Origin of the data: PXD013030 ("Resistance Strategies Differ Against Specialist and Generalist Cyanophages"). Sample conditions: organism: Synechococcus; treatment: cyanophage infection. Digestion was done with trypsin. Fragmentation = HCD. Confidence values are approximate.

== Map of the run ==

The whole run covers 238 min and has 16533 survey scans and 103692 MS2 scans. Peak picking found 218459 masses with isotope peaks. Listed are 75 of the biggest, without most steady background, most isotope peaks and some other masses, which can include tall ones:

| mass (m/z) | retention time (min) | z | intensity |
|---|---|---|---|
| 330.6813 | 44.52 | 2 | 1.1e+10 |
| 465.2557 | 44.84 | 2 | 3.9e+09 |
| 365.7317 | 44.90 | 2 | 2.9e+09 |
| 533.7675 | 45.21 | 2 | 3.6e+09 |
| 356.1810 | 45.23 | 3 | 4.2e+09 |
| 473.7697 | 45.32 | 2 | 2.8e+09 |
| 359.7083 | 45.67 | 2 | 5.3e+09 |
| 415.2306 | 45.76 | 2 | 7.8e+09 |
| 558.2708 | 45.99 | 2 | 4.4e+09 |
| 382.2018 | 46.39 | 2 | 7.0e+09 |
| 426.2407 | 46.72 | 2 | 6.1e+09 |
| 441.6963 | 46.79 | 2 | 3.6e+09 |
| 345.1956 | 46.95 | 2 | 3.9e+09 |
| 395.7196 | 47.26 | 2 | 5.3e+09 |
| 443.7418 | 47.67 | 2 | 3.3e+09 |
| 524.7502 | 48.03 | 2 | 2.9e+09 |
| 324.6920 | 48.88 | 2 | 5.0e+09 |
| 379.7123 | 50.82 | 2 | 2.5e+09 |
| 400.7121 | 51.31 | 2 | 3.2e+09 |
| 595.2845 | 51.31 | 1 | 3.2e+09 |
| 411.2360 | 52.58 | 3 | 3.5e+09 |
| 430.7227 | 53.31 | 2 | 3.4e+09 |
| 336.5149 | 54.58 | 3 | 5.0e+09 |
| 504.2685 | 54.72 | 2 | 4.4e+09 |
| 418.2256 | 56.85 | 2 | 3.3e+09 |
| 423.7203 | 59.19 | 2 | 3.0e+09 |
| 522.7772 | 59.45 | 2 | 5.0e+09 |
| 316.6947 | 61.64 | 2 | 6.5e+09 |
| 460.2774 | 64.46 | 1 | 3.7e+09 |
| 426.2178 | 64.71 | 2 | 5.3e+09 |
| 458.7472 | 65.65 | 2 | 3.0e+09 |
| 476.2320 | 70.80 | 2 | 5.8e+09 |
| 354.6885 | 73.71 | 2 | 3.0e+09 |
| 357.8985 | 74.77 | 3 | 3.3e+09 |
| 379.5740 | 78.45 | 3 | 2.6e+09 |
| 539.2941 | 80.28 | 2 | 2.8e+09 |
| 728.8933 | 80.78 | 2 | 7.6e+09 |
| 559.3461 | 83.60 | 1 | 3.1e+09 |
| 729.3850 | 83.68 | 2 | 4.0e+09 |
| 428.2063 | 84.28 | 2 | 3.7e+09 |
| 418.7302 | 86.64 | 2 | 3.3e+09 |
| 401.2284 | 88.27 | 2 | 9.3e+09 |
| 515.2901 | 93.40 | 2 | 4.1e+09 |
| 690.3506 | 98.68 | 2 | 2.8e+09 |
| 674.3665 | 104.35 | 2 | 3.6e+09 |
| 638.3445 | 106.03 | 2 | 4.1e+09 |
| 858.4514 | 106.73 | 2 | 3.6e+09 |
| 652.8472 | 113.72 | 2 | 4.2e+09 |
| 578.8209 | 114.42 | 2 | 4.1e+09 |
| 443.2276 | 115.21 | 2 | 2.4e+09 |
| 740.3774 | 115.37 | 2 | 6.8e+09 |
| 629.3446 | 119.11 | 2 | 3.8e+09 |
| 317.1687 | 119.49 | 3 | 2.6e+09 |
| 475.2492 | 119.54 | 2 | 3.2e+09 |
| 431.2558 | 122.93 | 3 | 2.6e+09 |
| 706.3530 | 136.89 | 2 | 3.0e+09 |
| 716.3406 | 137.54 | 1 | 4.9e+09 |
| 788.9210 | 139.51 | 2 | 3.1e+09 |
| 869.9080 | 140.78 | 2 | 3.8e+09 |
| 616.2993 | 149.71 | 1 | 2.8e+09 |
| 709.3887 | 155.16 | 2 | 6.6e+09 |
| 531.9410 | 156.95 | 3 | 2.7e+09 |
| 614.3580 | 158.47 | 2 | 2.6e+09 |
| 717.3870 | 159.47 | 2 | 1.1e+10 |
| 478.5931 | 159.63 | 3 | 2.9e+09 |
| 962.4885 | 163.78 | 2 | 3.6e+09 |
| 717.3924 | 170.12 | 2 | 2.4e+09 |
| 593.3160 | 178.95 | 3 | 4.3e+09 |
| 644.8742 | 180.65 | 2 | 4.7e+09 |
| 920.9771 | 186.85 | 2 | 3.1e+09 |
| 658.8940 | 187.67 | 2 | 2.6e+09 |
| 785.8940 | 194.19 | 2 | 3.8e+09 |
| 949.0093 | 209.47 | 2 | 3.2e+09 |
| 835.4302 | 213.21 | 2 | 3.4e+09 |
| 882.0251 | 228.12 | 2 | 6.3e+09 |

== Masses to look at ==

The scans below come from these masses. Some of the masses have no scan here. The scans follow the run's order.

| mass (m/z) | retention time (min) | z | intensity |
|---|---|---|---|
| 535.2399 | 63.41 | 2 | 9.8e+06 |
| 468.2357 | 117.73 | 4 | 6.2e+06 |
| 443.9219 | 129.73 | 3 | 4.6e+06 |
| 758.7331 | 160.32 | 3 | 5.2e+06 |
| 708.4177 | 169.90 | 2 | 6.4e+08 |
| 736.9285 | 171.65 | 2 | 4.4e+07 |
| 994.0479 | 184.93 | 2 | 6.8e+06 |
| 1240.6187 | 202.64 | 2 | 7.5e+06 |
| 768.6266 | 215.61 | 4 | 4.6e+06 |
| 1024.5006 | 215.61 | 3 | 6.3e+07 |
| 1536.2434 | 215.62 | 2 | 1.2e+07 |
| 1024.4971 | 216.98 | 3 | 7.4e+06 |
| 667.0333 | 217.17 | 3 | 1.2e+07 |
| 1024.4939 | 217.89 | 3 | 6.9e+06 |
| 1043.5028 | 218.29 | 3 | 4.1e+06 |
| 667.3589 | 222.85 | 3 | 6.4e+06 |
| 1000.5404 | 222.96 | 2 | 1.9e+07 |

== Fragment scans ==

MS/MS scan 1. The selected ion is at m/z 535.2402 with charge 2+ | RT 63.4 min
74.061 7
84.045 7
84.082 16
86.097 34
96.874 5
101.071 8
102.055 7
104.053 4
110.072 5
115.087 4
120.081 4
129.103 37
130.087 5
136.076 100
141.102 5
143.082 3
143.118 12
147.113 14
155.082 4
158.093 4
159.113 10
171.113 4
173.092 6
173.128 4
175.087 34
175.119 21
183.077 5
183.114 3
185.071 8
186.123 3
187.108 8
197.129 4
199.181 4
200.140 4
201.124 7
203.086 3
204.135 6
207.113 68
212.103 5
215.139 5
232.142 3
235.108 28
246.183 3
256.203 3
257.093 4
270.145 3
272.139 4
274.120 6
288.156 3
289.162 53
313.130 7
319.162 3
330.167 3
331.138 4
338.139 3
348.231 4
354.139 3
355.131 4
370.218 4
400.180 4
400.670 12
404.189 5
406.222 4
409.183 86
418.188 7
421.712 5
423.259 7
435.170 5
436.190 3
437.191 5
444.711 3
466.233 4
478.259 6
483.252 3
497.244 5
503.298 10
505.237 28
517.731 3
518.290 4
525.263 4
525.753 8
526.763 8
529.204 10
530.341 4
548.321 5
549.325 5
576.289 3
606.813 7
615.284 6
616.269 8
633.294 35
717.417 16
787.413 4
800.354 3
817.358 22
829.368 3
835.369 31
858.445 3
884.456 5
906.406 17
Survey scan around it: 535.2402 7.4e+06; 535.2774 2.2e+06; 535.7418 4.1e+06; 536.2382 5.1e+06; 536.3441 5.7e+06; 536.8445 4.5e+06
Fragment ions:
175.119	y1 +R
289.162	y2 +N
404.189	y3 +D
505.237	y4 +T
633.294	y5 +Q
835.369	y6 +W[+15.9949]
418.188	y6++
906.406	y7 +A
235.108	b2 +YA
158.093	y1-NH3
272.139	y2-NH3
615.284	y5-H2O
616.269	y5-NH3
817.358	y6-H2O
207.113	a2
409.183	a3
274.120	int. AW[+15.9949]
331.138	int. W[+15.9949]Q
74.061	T immonium
84.045	Q-NH3 immonium
101.071	Q immonium
136.076	Y immonium
Match: YAW[+15.9949]QTDNR [good]

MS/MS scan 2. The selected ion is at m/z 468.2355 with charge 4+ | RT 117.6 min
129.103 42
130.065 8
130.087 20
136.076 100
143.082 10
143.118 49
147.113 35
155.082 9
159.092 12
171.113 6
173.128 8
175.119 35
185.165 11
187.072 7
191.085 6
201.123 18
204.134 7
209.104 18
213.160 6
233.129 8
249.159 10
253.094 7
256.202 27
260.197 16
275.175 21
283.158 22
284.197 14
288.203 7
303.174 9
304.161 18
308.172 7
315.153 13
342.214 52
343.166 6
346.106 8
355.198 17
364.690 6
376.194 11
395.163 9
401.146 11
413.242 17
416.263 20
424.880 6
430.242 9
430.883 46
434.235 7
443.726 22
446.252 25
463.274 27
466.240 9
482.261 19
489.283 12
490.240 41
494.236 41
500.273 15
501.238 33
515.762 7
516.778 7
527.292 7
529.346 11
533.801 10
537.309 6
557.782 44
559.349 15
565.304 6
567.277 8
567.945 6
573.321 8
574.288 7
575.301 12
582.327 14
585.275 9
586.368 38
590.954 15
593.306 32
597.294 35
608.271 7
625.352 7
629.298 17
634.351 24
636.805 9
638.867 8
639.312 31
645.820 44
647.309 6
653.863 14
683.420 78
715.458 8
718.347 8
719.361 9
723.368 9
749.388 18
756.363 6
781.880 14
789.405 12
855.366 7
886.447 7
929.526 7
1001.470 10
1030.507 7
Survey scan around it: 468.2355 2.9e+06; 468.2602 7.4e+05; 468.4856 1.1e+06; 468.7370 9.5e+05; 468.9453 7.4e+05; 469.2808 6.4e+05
Fragment ions:
147.113	y1 +K
260.197	y2 +L
749.388	y6
886.447	y7 +H
443.726	y7++
1001.470	y8 +D
501.238	y8++
557.782	y9++ +L
639.312	y10++ +Y
781.880	y13++ +GEV
567.277	y14+++ +H
590.954	y15+++ +A
171.113	b2 +VA
308.172	b3 +H
494.236	b5 +GE
593.306	b6 +V
756.363	b7 +Y
129.103	y1-H2O
130.087	y1-NH3
143.118	a2
466.240	a5
136.076	Y immonium
Match: VAHGEVYLDHC[+57.0215]ESLLK [firm]

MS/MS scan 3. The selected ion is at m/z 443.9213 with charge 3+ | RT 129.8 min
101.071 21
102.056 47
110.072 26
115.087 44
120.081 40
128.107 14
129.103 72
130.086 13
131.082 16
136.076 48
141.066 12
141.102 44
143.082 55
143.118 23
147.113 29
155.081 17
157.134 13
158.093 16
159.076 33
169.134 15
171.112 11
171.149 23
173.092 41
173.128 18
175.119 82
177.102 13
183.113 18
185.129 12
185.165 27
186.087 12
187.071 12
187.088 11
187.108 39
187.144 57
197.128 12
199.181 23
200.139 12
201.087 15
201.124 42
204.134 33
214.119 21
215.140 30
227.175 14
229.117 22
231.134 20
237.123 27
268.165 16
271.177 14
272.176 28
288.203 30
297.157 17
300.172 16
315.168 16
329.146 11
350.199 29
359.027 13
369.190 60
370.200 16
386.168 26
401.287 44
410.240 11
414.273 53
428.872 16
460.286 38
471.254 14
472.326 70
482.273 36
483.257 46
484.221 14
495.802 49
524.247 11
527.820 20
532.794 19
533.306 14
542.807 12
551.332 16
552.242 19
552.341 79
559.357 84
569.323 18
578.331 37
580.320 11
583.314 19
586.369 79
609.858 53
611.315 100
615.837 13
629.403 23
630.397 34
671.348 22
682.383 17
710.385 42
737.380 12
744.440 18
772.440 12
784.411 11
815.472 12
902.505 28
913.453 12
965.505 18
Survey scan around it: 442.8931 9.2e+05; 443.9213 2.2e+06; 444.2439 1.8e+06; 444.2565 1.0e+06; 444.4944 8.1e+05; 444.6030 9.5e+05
Fragment ions:
175.119	y1 +R
288.203	y2 +I
401.287	y3 +I
472.326	y4 +A
559.357	y5 +S
630.397	y6 +A
744.440	y7 +N
815.472	y8 +A
902.505	y9 +S
143.082	b2 +AA
214.119	b3 +A
315.168	b4 +T
158.093	y1-NH3
271.177	y2-NH3
297.157	b4-H2O
410.240	b5-H2O
115.087	a2
Match: AAATISANASAIIR [firm]

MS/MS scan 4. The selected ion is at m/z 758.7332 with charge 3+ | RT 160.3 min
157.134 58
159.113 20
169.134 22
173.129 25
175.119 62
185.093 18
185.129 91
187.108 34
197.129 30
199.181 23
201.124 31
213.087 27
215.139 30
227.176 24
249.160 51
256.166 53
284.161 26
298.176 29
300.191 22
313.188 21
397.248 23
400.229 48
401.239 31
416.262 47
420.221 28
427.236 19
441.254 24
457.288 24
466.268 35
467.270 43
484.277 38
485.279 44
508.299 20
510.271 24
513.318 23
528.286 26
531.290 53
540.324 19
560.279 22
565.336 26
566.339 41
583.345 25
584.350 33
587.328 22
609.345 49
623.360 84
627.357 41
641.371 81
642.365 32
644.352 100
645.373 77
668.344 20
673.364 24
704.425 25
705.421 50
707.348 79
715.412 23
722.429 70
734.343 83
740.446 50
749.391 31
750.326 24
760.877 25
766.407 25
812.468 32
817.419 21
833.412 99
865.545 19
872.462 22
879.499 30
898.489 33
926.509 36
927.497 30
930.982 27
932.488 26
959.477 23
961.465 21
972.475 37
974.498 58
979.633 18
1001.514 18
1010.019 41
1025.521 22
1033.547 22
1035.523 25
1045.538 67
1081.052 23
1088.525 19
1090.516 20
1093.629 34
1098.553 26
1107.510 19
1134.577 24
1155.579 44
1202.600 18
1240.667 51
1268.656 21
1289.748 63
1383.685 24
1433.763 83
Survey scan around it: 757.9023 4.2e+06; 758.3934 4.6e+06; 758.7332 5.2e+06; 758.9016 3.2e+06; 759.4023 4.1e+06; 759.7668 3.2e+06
Fragment ions:
175.119	y1 +R
587.328	y6
644.352	y7 +G
872.462	y9 +DL
1001.514	y10 +E
1098.553	y11 +P
1155.579	y12 +G
1268.656	y13 +L
1383.685	y14 +D
760.877	y15++ +H
817.419	y16++ +L
930.982	y19++ +GAV
974.498	y20++ +S
1010.019	y21++ +A
1045.538	y22++ +A
1081.052	y23++ +A
185.129	b2 +LA
256.166	b3 +A
623.360	b8-H2O
157.134	a2
Match: LAAASGAVLHDLGPEDLGGGQGLR [firm]

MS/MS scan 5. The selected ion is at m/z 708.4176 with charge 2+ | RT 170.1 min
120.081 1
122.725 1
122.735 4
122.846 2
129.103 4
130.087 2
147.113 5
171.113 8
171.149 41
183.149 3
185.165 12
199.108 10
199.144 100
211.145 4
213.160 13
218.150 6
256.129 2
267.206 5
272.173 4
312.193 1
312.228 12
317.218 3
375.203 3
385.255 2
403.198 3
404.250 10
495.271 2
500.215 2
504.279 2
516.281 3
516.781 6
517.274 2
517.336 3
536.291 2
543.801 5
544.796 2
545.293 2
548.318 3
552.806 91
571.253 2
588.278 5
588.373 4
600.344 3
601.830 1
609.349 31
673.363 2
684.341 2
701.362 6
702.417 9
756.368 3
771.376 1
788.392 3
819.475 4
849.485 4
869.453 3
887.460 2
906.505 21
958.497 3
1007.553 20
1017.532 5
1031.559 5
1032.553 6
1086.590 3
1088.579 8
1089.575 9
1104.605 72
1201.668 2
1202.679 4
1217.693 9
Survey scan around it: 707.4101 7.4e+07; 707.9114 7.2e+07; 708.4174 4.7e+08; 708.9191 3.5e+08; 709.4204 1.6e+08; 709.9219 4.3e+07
Fragment ions:
147.113	y1 +K
218.150	y2 +A
317.218	y3 +V
404.250	y4 +S
517.336	y5 +I
588.373	y6 +A
702.417	y7 +N
849.485	y8 +F
906.505	y9 +G
1007.553	y10 +T
504.279	y10++
1104.605	y11 +P
552.806	y11++
1217.693	y12 +L
609.349	y12++
199.144	b2 +VV
312.228	b3 +L
129.103	y1-H2O
130.087	y1-NH3
495.271	y10-H2O++
1086.590	y11-H2O
543.801	y11-H2O++
600.344	y12-H2O++
171.149	a2
171.113	int. VA
183.149	int. LP-CO
199.108	int. PT
211.145	int. LP
256.129	int. PTG
312.193	int. LPT
403.198	int. PTGF
588.278	int. PTGFNA
120.081	F immonium
Match: VVLPTGFNAISVAK [firm]
Another precursor seems to contribute: VIIGPDGTIYLPR/2 at m/z 707.41, with b2 213.160, y2 272.173, y3 385.255, y4 548.318, y7 819.475, y9 1031.559, y10 1088.579

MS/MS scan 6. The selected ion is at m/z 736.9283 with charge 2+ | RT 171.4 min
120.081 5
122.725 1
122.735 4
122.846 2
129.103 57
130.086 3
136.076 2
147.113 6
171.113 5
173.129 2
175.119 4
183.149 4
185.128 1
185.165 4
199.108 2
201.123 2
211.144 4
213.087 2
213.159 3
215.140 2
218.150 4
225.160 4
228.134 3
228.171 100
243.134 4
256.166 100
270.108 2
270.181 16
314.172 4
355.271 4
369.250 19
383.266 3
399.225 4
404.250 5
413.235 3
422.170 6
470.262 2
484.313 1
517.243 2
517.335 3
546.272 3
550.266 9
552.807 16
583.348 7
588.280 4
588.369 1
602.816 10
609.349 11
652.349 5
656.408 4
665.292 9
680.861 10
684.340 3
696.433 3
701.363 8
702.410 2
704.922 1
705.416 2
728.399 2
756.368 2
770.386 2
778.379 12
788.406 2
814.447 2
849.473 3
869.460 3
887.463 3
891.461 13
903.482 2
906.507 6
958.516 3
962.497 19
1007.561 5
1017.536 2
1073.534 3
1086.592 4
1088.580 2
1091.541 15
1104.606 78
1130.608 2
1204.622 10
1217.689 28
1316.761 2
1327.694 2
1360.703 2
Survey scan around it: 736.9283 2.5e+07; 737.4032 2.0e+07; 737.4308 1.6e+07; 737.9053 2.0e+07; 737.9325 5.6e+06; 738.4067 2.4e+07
Against scan 5, the neutral mass is about 57.02 Da heavier. The peaks in common include scan 5's y6, y7, y9, y10, y11, y11++, y12 and y12++. Moved by the same mass: scan 5's b2 to 256.166, b3 to 369.250.
Fragment ions:
147.113	y1 +K
218.150	y2 +A
404.250	y4 +SV
517.335	y5 +I
588.369	y6 +A
702.410	y7 +N
906.507	y9 +GF
1007.561	y10 +T
1104.606	y11 +P
552.807	y11++
1217.689	y12 +L
609.349	y12++
1316.761	y13 +V
256.166	b2 +[+57.0215]-VV
369.250	b3 +L
130.086	y1-NH3
201.123	y2-NH3
1086.592	y11-H2O
129.103	a1
228.171	a2
171.113	int. VA
183.149	int. LP-CO
185.128	int. AI
185.165	int. VL-CO
199.108	int. PT
211.144	int. LP
213.159	int. VL
517.243	int. PTGFN
588.280	int. PTGFNA
120.081	F immonium
Match: [+57.0215]-VVLPTGFNAISVAK [good]

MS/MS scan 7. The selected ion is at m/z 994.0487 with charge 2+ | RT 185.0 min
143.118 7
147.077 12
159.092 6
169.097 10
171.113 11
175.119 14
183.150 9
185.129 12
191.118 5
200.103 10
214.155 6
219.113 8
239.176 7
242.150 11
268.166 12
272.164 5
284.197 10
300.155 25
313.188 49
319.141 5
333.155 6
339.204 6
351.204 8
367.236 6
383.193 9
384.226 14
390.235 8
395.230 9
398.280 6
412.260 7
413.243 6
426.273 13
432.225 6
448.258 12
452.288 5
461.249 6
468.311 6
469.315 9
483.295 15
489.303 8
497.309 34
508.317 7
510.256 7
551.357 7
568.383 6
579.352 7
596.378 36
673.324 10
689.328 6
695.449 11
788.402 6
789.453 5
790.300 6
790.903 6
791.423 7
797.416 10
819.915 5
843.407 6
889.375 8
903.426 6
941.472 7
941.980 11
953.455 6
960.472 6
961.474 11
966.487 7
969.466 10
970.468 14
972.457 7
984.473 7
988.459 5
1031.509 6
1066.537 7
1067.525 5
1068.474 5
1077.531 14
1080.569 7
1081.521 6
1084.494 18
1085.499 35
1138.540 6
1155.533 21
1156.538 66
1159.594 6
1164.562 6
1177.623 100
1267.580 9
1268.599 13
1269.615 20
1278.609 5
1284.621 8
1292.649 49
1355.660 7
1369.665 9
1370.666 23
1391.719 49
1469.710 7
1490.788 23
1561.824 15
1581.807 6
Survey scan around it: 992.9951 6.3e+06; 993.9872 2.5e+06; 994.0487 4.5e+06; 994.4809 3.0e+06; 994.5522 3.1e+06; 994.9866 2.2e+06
Fragment ions:
390.235	y4
489.303	y5 +V
789.453	y8 +SNV
1080.569	y11 +GSF
1177.623	y12 +P
1292.649	y13 +D
1391.719	y14 +V
1490.788	y15 +V
1561.824	y16 +A
185.129	b2 +LA
313.188	b3 +Q
426.273	b4 +L
497.309	b5 +A
596.378	b6 +V
695.449	b7 +V
579.352	b6-NH3
469.315	a5
568.383	a6
284.197	int. LAV
384.226	int. AQLA
Match: LAQLAVVDPGSFSNVVATAK [firm]

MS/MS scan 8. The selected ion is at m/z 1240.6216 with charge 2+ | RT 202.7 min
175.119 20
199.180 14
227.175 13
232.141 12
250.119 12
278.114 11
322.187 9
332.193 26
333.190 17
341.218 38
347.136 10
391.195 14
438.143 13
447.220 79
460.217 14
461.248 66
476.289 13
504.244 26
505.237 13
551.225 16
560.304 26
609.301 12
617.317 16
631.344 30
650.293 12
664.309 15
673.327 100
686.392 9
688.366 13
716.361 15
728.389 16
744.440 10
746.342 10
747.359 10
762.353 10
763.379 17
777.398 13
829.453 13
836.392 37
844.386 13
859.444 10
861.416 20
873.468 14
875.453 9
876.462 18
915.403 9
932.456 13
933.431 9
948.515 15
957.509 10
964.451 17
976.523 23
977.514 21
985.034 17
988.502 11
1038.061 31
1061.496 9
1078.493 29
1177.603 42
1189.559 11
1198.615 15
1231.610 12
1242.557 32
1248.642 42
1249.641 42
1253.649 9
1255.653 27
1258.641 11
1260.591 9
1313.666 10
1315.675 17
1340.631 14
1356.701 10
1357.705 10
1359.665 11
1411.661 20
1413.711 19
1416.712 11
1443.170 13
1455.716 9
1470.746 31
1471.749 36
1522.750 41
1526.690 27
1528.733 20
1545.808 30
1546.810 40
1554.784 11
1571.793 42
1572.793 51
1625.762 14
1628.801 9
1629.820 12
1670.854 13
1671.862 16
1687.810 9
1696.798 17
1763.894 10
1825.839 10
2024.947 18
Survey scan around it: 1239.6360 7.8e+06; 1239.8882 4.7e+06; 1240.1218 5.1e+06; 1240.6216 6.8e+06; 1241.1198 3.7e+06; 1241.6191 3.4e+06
Fragment ions:
175.119	y1 +R
391.195	y3 +SE
609.301	y5 +AF
1177.603	y10
1248.642	y11 +A
1545.808	y14 +PTV
1231.610	y11-NH3
716.361	y13-NH3++
915.403	b9-H2O
1249.641	y11 M+1
1546.810	y14 M+1
Match: ELLSDSSSNPTVAPQLMVAFSER isolated at M+2 [good]

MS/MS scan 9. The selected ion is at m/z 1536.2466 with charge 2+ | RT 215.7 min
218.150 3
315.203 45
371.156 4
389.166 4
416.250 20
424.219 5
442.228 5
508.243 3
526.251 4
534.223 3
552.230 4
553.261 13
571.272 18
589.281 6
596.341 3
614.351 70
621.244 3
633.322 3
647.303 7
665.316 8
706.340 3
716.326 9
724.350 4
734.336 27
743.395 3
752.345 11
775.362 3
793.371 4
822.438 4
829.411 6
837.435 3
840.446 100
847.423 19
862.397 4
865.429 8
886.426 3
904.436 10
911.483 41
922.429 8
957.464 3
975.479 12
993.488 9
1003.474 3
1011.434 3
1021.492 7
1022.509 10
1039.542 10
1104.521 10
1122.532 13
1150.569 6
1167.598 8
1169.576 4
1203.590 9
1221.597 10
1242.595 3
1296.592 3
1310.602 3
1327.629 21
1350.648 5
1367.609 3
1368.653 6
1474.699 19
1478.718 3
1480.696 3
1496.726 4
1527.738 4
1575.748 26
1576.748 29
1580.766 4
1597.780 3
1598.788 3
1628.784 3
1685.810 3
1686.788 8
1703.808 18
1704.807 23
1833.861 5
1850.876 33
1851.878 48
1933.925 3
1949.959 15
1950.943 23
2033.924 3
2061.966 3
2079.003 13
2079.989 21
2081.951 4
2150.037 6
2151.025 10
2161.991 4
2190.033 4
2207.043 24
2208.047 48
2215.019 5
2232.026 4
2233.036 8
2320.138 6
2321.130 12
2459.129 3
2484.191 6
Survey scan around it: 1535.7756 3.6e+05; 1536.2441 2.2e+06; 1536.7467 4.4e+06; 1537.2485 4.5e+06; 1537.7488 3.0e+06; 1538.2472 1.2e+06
Fragment ions:
218.150	y2 +AK
315.203	y3 +P
416.250	y4 +T
614.351	y6 +PT
743.395	y7 +E
840.446	y8 +P
911.483	y9 +A
1039.542	y10 +Q
1167.598	y11 +Q
1327.629	y12 +C[+57.0215]
1474.699	y13 +F
1575.748	y14 +T
1703.808	y15 +Q
1850.876	y16 +F
1949.959	y17 +V
975.479	y17++
2150.037	y19 +AE
2207.043	y20 +G
2320.138	y21 +L
589.281	b6
752.345	b7 +Y
865.429	b8 +L
993.488	b10 +GA
1122.532	b11 +E
1221.597	b12 +V
1496.726	b14 +FQ
1597.780	b15 +T
2232.026	b20
596.341	y6-H2O
822.438	y8-H2O
1022.509	y10-NH3
1150.569	y11-NH3
1310.602	y12-NH3
1685.810	y15-H2O
1686.788	y15-NH3
1833.861	y16-NH3
2061.966	y18-NH3
2190.033	y20-NH3
442.228	b5-H2O
571.272	b6-H2O
734.336	b7-H2O
847.423	b8-H2O
904.436	b9-H2O
1104.521	b11-H2O
1203.590	b12-H2O
1350.648	b13-H2O
1478.718	b14-H2O
2215.019	b20-NH3
724.350	a7
837.435	a8
389.166	int. TGTE
526.251	int. PEPTT
1576.748	y14 M+1
1598.788	b15 M+1
1704.807	y15 M+1
1851.878	y16 M+1
2151.025	y19 M+1
2208.047	y20 M+1
2233.036	b20 M+1
2321.130	y21 M+1
Match: SITGTEYLGAEVFQTFC[+57.0215]QQAPEPTTPAK [firm]

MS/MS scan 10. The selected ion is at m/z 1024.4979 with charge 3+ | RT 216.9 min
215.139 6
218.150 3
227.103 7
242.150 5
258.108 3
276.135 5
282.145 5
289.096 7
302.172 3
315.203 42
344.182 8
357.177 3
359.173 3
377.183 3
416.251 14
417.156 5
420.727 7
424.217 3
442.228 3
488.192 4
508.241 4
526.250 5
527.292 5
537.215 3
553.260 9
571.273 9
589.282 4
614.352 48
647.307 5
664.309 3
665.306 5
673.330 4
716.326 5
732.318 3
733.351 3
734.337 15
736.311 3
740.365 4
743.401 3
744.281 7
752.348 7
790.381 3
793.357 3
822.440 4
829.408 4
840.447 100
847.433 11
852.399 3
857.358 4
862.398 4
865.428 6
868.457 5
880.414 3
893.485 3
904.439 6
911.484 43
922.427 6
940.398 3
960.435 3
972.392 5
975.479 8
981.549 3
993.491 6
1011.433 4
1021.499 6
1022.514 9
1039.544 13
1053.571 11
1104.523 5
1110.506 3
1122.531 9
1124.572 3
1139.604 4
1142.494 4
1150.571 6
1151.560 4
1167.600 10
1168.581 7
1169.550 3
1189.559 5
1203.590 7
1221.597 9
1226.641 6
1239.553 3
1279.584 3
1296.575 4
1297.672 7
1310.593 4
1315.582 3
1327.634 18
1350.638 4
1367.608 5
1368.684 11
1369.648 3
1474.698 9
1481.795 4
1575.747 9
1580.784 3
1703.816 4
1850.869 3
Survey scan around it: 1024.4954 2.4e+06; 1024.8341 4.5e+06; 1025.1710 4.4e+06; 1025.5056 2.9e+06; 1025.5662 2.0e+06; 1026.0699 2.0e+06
Same neutral mass as scan 9, at another charge. The peaks in common include that scan's y10, y11, y12, y13, y14, y15, y16 and y17++.
Fragment ions:
218.150	y2 +AK
315.203	y3 +P
416.251	y4 +T
614.352	y6 +PT
743.401	y7 +E
840.447	y8 +P
420.727	y8++
911.484	y9 +A
1039.544	y10 +Q
1167.600	y11 +Q
1327.634	y12 +C[+57.0215]
1474.698	y13 +F
1575.747	y14 +T
1703.816	y15 +Q
852.399	y15++
1850.869	y16 +F
975.479	y17++ +V
302.172	b3 +SIT
589.282	b6 +GTE
752.348	b7 +Y
865.428	b8 +L
993.491	b10 +GA
1122.531	b11 +E
1221.597	b12 +V
822.440	y8-H2O
1022.514	y10-NH3
1150.571	y11-NH3
1310.593	y12-NH3
1151.560	y21-H2O++
442.228	b5-H2O
571.273	b6-H2O
734.337	b7-H2O
904.439	b9-H2O
1104.523	b11-H2O
1203.590	b12-H2O
215.139	int. IT
227.103	int. PE
242.150	int. LGA
258.108	int. GAE
276.135	int. FQ
289.096	int. C[+57.0215]Q
357.177	int. GAEV
359.173	int. FQT-H2O
377.183	int. FQT
417.156	int. C[+57.0215]QQ
488.192	int. C[+57.0215]QQA
526.250	int. PEPTT
537.215	int. QTFC[+57.0215]
Match: SITGTEYLGAEVFQTFC[+57.0215]QQAPEPTTPAK [firm]

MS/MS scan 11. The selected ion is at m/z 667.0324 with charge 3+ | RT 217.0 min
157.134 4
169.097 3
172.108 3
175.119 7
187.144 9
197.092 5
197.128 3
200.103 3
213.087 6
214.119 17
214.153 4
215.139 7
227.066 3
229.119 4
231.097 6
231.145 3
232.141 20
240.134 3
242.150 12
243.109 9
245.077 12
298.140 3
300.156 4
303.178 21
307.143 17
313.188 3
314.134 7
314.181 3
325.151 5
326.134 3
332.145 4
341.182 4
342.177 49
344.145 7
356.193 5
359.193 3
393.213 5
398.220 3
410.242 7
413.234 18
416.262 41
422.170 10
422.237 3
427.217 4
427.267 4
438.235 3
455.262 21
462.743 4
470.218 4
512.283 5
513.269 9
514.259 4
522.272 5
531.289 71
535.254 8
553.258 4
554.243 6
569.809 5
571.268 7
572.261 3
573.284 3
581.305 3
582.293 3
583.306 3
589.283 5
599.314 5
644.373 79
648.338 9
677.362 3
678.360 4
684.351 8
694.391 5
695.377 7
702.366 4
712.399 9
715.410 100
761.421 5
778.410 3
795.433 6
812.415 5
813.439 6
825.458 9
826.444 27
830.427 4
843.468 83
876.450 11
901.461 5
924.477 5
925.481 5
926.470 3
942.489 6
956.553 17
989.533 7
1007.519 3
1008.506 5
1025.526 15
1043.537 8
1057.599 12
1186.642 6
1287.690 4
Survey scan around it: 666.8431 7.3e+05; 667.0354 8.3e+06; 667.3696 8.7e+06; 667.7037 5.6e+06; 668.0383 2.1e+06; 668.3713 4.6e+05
Fragment ions:
175.119	y1 +R
232.141	y2 +G
303.178	y3 +A
416.262	y4 +L
531.289	y5 +D
644.373	y6 +I
715.410	y7 +A
843.468	y8 +Q
422.237	y8++
956.553	y9 +L
1057.599	y10 +T
1186.642	y11 +E
1287.690	y12 +T
214.119	b2 +VN
342.177	b3 +Q
455.262	b4 +I
512.283	b5 +G
599.314	b6 +S
712.399	b7 +L
813.439	b8 +T
942.489	b9 +E
1043.537	b10 +T
514.259	y5-NH3
825.458	y8-H2O
826.444	y8-NH3
413.234	y8-H2O++
197.092	b2-NH3
325.151	b3-NH3
438.235	b4-NH3
581.305	b6-H2O
582.293	b6-NH3
694.391	b7-H2O
695.377	b7-NH3
795.433	b8-H2O
924.477	b9-H2O
1025.526	b10-H2O
314.181	a3
427.267	a4
172.108	int. QA-CO
187.144	int. LT-CO
197.128	int. LT-H2O
200.103	int. QA
213.087	int. TE-H2O
214.153	int. QI-CO
215.139	int. LT
229.119	int. ID
231.097	int. TE
242.150	int. QI
243.109	int. NQ
300.156	int. AID
313.188	int. LQA
314.134	int. TET-H2O
332.145	int. TET
356.193	int. NQI
359.193	int. GSLT
925.481	b9-H2O M+1
Match: VNQIGSLTETLQAIDLAGR [firm]

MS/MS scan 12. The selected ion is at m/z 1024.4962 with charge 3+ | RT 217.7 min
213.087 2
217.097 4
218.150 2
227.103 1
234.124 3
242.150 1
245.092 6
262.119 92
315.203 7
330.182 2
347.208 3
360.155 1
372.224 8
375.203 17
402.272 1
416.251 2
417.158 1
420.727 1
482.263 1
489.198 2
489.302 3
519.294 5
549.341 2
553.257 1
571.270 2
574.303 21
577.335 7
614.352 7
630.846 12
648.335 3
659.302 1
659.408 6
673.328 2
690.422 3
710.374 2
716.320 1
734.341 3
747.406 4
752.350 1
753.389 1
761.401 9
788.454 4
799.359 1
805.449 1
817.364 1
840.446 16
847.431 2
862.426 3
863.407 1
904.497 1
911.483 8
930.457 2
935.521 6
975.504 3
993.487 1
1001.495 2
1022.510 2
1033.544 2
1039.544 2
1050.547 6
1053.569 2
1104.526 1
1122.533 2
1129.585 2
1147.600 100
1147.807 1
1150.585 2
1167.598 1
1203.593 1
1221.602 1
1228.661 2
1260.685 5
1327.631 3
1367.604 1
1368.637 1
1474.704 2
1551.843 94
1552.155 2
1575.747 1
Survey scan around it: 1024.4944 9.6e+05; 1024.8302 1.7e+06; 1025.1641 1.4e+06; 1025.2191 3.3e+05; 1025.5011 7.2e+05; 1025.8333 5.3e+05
Same precursor as scan 10. Recurring here: that scan's y8, y8++, y9, y10, y11, y12, y13 and y14.
Fragment ions:
218.150	y2 +AK
315.203	y3 +P
416.251	y4 +T
614.352	y6 +PT
840.446	y8 +PE
420.727	y8++
911.483	y9 +A
1039.544	y10 +Q
1167.598	y11 +Q
1327.631	y12 +C[+57.0215]
1474.704	y13 +F
1575.747	y14 +T
752.350	b7
993.487	b10 +LGA
1122.533	b11 +E
1221.602	b12 +V
1022.510	y10-NH3
571.270	b6-H2O
734.341	b7-H2O
1104.526	b11-H2O
1203.593	b12-H2O
Match: SITGTEYLGAEVFQTFC[+57.0215]QQAPEPTTPAK [good]

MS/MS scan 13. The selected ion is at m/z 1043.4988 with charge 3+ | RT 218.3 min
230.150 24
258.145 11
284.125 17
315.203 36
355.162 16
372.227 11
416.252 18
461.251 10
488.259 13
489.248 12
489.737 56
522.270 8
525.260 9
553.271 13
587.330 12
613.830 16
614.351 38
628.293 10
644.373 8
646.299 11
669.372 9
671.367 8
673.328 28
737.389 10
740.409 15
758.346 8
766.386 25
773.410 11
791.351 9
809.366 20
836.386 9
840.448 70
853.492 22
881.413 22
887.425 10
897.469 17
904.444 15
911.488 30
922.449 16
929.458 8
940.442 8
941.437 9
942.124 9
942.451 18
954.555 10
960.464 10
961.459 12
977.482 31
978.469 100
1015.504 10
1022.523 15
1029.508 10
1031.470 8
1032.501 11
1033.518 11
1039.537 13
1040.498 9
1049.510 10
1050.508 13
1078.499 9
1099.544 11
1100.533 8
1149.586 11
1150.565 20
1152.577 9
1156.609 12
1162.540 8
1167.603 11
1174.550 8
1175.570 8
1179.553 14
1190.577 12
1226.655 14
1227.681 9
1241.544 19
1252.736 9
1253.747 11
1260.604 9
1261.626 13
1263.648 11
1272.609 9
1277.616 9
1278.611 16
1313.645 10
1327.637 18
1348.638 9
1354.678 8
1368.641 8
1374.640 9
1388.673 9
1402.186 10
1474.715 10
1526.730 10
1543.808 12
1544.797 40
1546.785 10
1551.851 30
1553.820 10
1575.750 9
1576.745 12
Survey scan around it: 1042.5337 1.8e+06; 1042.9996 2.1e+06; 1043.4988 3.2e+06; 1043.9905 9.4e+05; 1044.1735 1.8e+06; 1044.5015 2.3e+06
Fragment ions:
315.203	y3 +PAK
416.252	y4 +T
614.351	y6 +PT
840.448	y8 +PE
911.488	y9 +A
1039.537	y10 +Q
1167.603	y11 +Q
1327.637	y12 +C[+57.0215]
1474.715	y13 +F
1575.750	y14 +T
258.145	b2 +[+57.0215]-SI
646.299	b6
809.366	b7 +Y
922.449	b8 +L
1050.508	b10 +GA
1179.553	b11 +E
1278.611	b12 +V
1022.523	y10-NH3
1149.586	y11-H2O
1150.565	y11-NH3
1031.470	y18-NH3++
1348.638	y24-NH3++
628.293	b6-H2O
791.351	b7-H2O
904.444	b8-H2O
961.459	b9-H2O
1032.501	b10-H2O
1260.604	b12-H2O
230.150	a2
1576.745	y14 M+1
Match: [+57.0215]-SITGTEYLGAEVFQTFC[+57.0215]QQAPEPTTPAK [tentative]; else SITGTE[+57.0215]YLGAEVFQTFC[+57.0215]QQAPEPTTPAK [speculative]

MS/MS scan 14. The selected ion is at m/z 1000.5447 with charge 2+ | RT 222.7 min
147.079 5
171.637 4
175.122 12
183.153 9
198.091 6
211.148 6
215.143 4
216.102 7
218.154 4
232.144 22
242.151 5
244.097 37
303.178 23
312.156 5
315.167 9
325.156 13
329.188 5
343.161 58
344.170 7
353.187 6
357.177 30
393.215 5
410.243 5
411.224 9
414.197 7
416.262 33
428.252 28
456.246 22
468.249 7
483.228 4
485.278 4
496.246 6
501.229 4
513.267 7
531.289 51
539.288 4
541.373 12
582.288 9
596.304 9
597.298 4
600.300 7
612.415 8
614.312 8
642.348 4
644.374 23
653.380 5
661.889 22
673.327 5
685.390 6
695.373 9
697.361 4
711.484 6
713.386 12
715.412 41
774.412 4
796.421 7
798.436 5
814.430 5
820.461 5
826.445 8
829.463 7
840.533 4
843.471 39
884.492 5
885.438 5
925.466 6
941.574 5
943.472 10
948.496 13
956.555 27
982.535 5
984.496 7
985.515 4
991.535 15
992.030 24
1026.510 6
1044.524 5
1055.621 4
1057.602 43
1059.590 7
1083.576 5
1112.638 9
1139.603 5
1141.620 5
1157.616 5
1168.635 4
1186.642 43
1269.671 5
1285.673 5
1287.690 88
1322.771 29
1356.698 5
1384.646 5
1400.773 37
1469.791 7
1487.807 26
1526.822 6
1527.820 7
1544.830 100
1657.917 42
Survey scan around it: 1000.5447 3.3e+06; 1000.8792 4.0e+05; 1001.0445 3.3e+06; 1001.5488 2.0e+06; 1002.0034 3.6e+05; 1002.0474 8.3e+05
Compared with scan 11, the neutral mass is about 1.00 Da heavier. The peaks in common include that scan's y5, y6, y7, y8, y9, y10, y11 and y12. Shifted by that mass: scan 11's b6 to 600.300, b7 to 713.386, b8 to 814.430, b9 to 943.472, b10 to 1044.524.
Fragment ions:
232.144	y2 +GR
303.178	y3 +A
416.262	y4 +L
531.289	y5 +D
644.374	y6 +I
715.412	y7 +A
843.471	y8 +Q
956.555	y9 +L
1057.602	y10 +T
1186.642	y11 +E
1287.690	y12 +T
1400.773	y13 +L
1487.807	y14 +S
1544.830	y15 +G
1657.917	y16 +I
829.463	y16++
343.161	b3 +VN[+0.9840]Q
456.246	b4 +I
513.267	b5 +G
600.300	b6 +S
713.386	b7 +L
814.430	b8 +T
943.472	b9 +E
1044.524	b10 +T
1157.616	b11 +L
1285.673	b12 +Q
1356.698	b13 +A
1469.791	b14 +I
826.445	y8-NH3
1168.635	y11-H2O
1269.671	y12-H2O
1526.822	y15-H2O
820.461	y16-H2O++
884.492	y17-H2O++
496.246	b5-NH3
582.288	b6-H2O
695.373	b7-H2O
796.421	b8-H2O
925.466	b9-H2O
1026.510	b10-H2O
1139.603	b11-H2O
315.167	a3
428.252	a4
685.390	a7
991.535	prec-H2O++
992.030	prec-NH3++
242.151	int. QI
357.177	int. N[+0.9840]QI
414.197	int. N[+0.9840]QIG
1527.820	y15-H2O M+1
Match: VN[+0.9840]QIGSLTETLQAIDLAGR [good]

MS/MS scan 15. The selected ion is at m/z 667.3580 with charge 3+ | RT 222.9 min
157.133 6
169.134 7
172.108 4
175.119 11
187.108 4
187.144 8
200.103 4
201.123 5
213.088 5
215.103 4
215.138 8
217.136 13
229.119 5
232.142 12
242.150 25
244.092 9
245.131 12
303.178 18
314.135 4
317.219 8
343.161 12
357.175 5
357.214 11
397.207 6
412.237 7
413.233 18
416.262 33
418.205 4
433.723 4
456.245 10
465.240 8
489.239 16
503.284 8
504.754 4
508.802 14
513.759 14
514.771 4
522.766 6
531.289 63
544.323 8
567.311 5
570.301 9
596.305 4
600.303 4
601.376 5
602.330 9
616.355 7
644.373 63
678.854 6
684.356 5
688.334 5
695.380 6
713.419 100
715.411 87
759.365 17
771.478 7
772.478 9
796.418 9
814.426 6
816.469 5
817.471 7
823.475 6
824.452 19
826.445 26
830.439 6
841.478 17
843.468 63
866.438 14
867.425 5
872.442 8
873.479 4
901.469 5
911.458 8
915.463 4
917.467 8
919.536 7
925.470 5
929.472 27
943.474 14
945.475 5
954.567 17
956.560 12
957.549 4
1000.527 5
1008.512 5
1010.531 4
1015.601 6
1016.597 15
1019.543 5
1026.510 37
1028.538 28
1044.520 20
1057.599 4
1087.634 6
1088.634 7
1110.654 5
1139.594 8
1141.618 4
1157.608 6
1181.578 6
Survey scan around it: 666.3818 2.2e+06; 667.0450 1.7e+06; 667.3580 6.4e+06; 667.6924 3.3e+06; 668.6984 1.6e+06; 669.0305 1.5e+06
Same neutral mass as scan 14, at another charge and at about the same time. Recurring here: that scan's y3, y4, y5, y6, y7, y8, y9 and y10.
Fragment ions:
175.119	y1 +R
232.142	y2 +G
303.178	y3 +A
416.262	y4 +L
531.289	y5 +D
644.373	y6 +I
715.411	y7 +A
843.468	y8 +Q
956.560	y9 +L
1057.599	y10 +T
215.103	b2 +VN[+0.9840]
343.161	b3 +Q
456.245	b4 +I
600.303	b6 +GS
814.426	b8 +LT
943.474	b9 +E
1044.520	b10 +T
1157.608	b11 +L
826.445	y8-NH3
413.233	y8-H2O++
796.418	b8-H2O
925.470	b9-H2O
1026.510	b10-H2O
1139.594	b11-H2O
187.108	a2
172.108	int. QA-CO
187.144	int. LT-CO
200.103	int. QA
201.123	int. SL
215.138	int. LT
229.119	int. ID
242.150	int. QI
244.092	int. N[+0.9840]Q
357.175	int. N[+0.9840]QI
Match: VN[+0.9840]QIGSLTETLQAIDLAGR [firm]

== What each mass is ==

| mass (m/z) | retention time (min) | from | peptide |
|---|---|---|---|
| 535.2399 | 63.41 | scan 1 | YAW[+15.9949]QTDNR |
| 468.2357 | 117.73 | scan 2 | VAHGEVYLDHC[+57.0215]ESLLK |
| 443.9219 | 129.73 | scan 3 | AAATISANASAIIR |
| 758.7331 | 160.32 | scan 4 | LAAASGAVLHDLGPEDLGGGQGLR |
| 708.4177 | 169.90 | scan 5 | VVLPTGFNAISVAK |
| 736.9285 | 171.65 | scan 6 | [+57.0215]-VVLPTGFNAISVAK |
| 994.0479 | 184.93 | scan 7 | LAQLAVVDPGSFSNVVATAK |
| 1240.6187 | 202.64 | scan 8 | ELLSDSSSNPTVAPQLMVAFSER isolated at M+2 |
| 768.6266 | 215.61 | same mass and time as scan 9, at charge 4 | SITGTEYLGAEVFQTFC[+57.0215]QQAPEPTTPAK |
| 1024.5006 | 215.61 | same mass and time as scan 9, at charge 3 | SITGTEYLGAEVFQTFC[+57.0215]QQAPEPTTPAK |
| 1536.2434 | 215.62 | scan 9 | SITGTEYLGAEVFQTFC[+57.0215]QQAPEPTTPAK |
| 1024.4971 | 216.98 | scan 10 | SITGTEYLGAEVFQTFC[+57.0215]QQAPEPTTPAK |
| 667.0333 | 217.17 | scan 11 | VNQIGSLTETLQAIDLAGR |
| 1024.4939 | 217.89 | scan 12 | SITGTEYLGAEVFQTFC[+57.0215]QQAPEPTTPAK |
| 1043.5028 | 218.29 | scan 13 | [+57.0215]-SITGTEYLGAEVFQTFC[+57.0215]QQAPEPTTPAK (only a guess) |
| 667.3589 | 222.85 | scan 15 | VN[+0.9840]QIGSLTETLQAIDLAGR |
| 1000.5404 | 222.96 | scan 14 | VN[+0.9840]QIGSLTETLQAIDLAGR |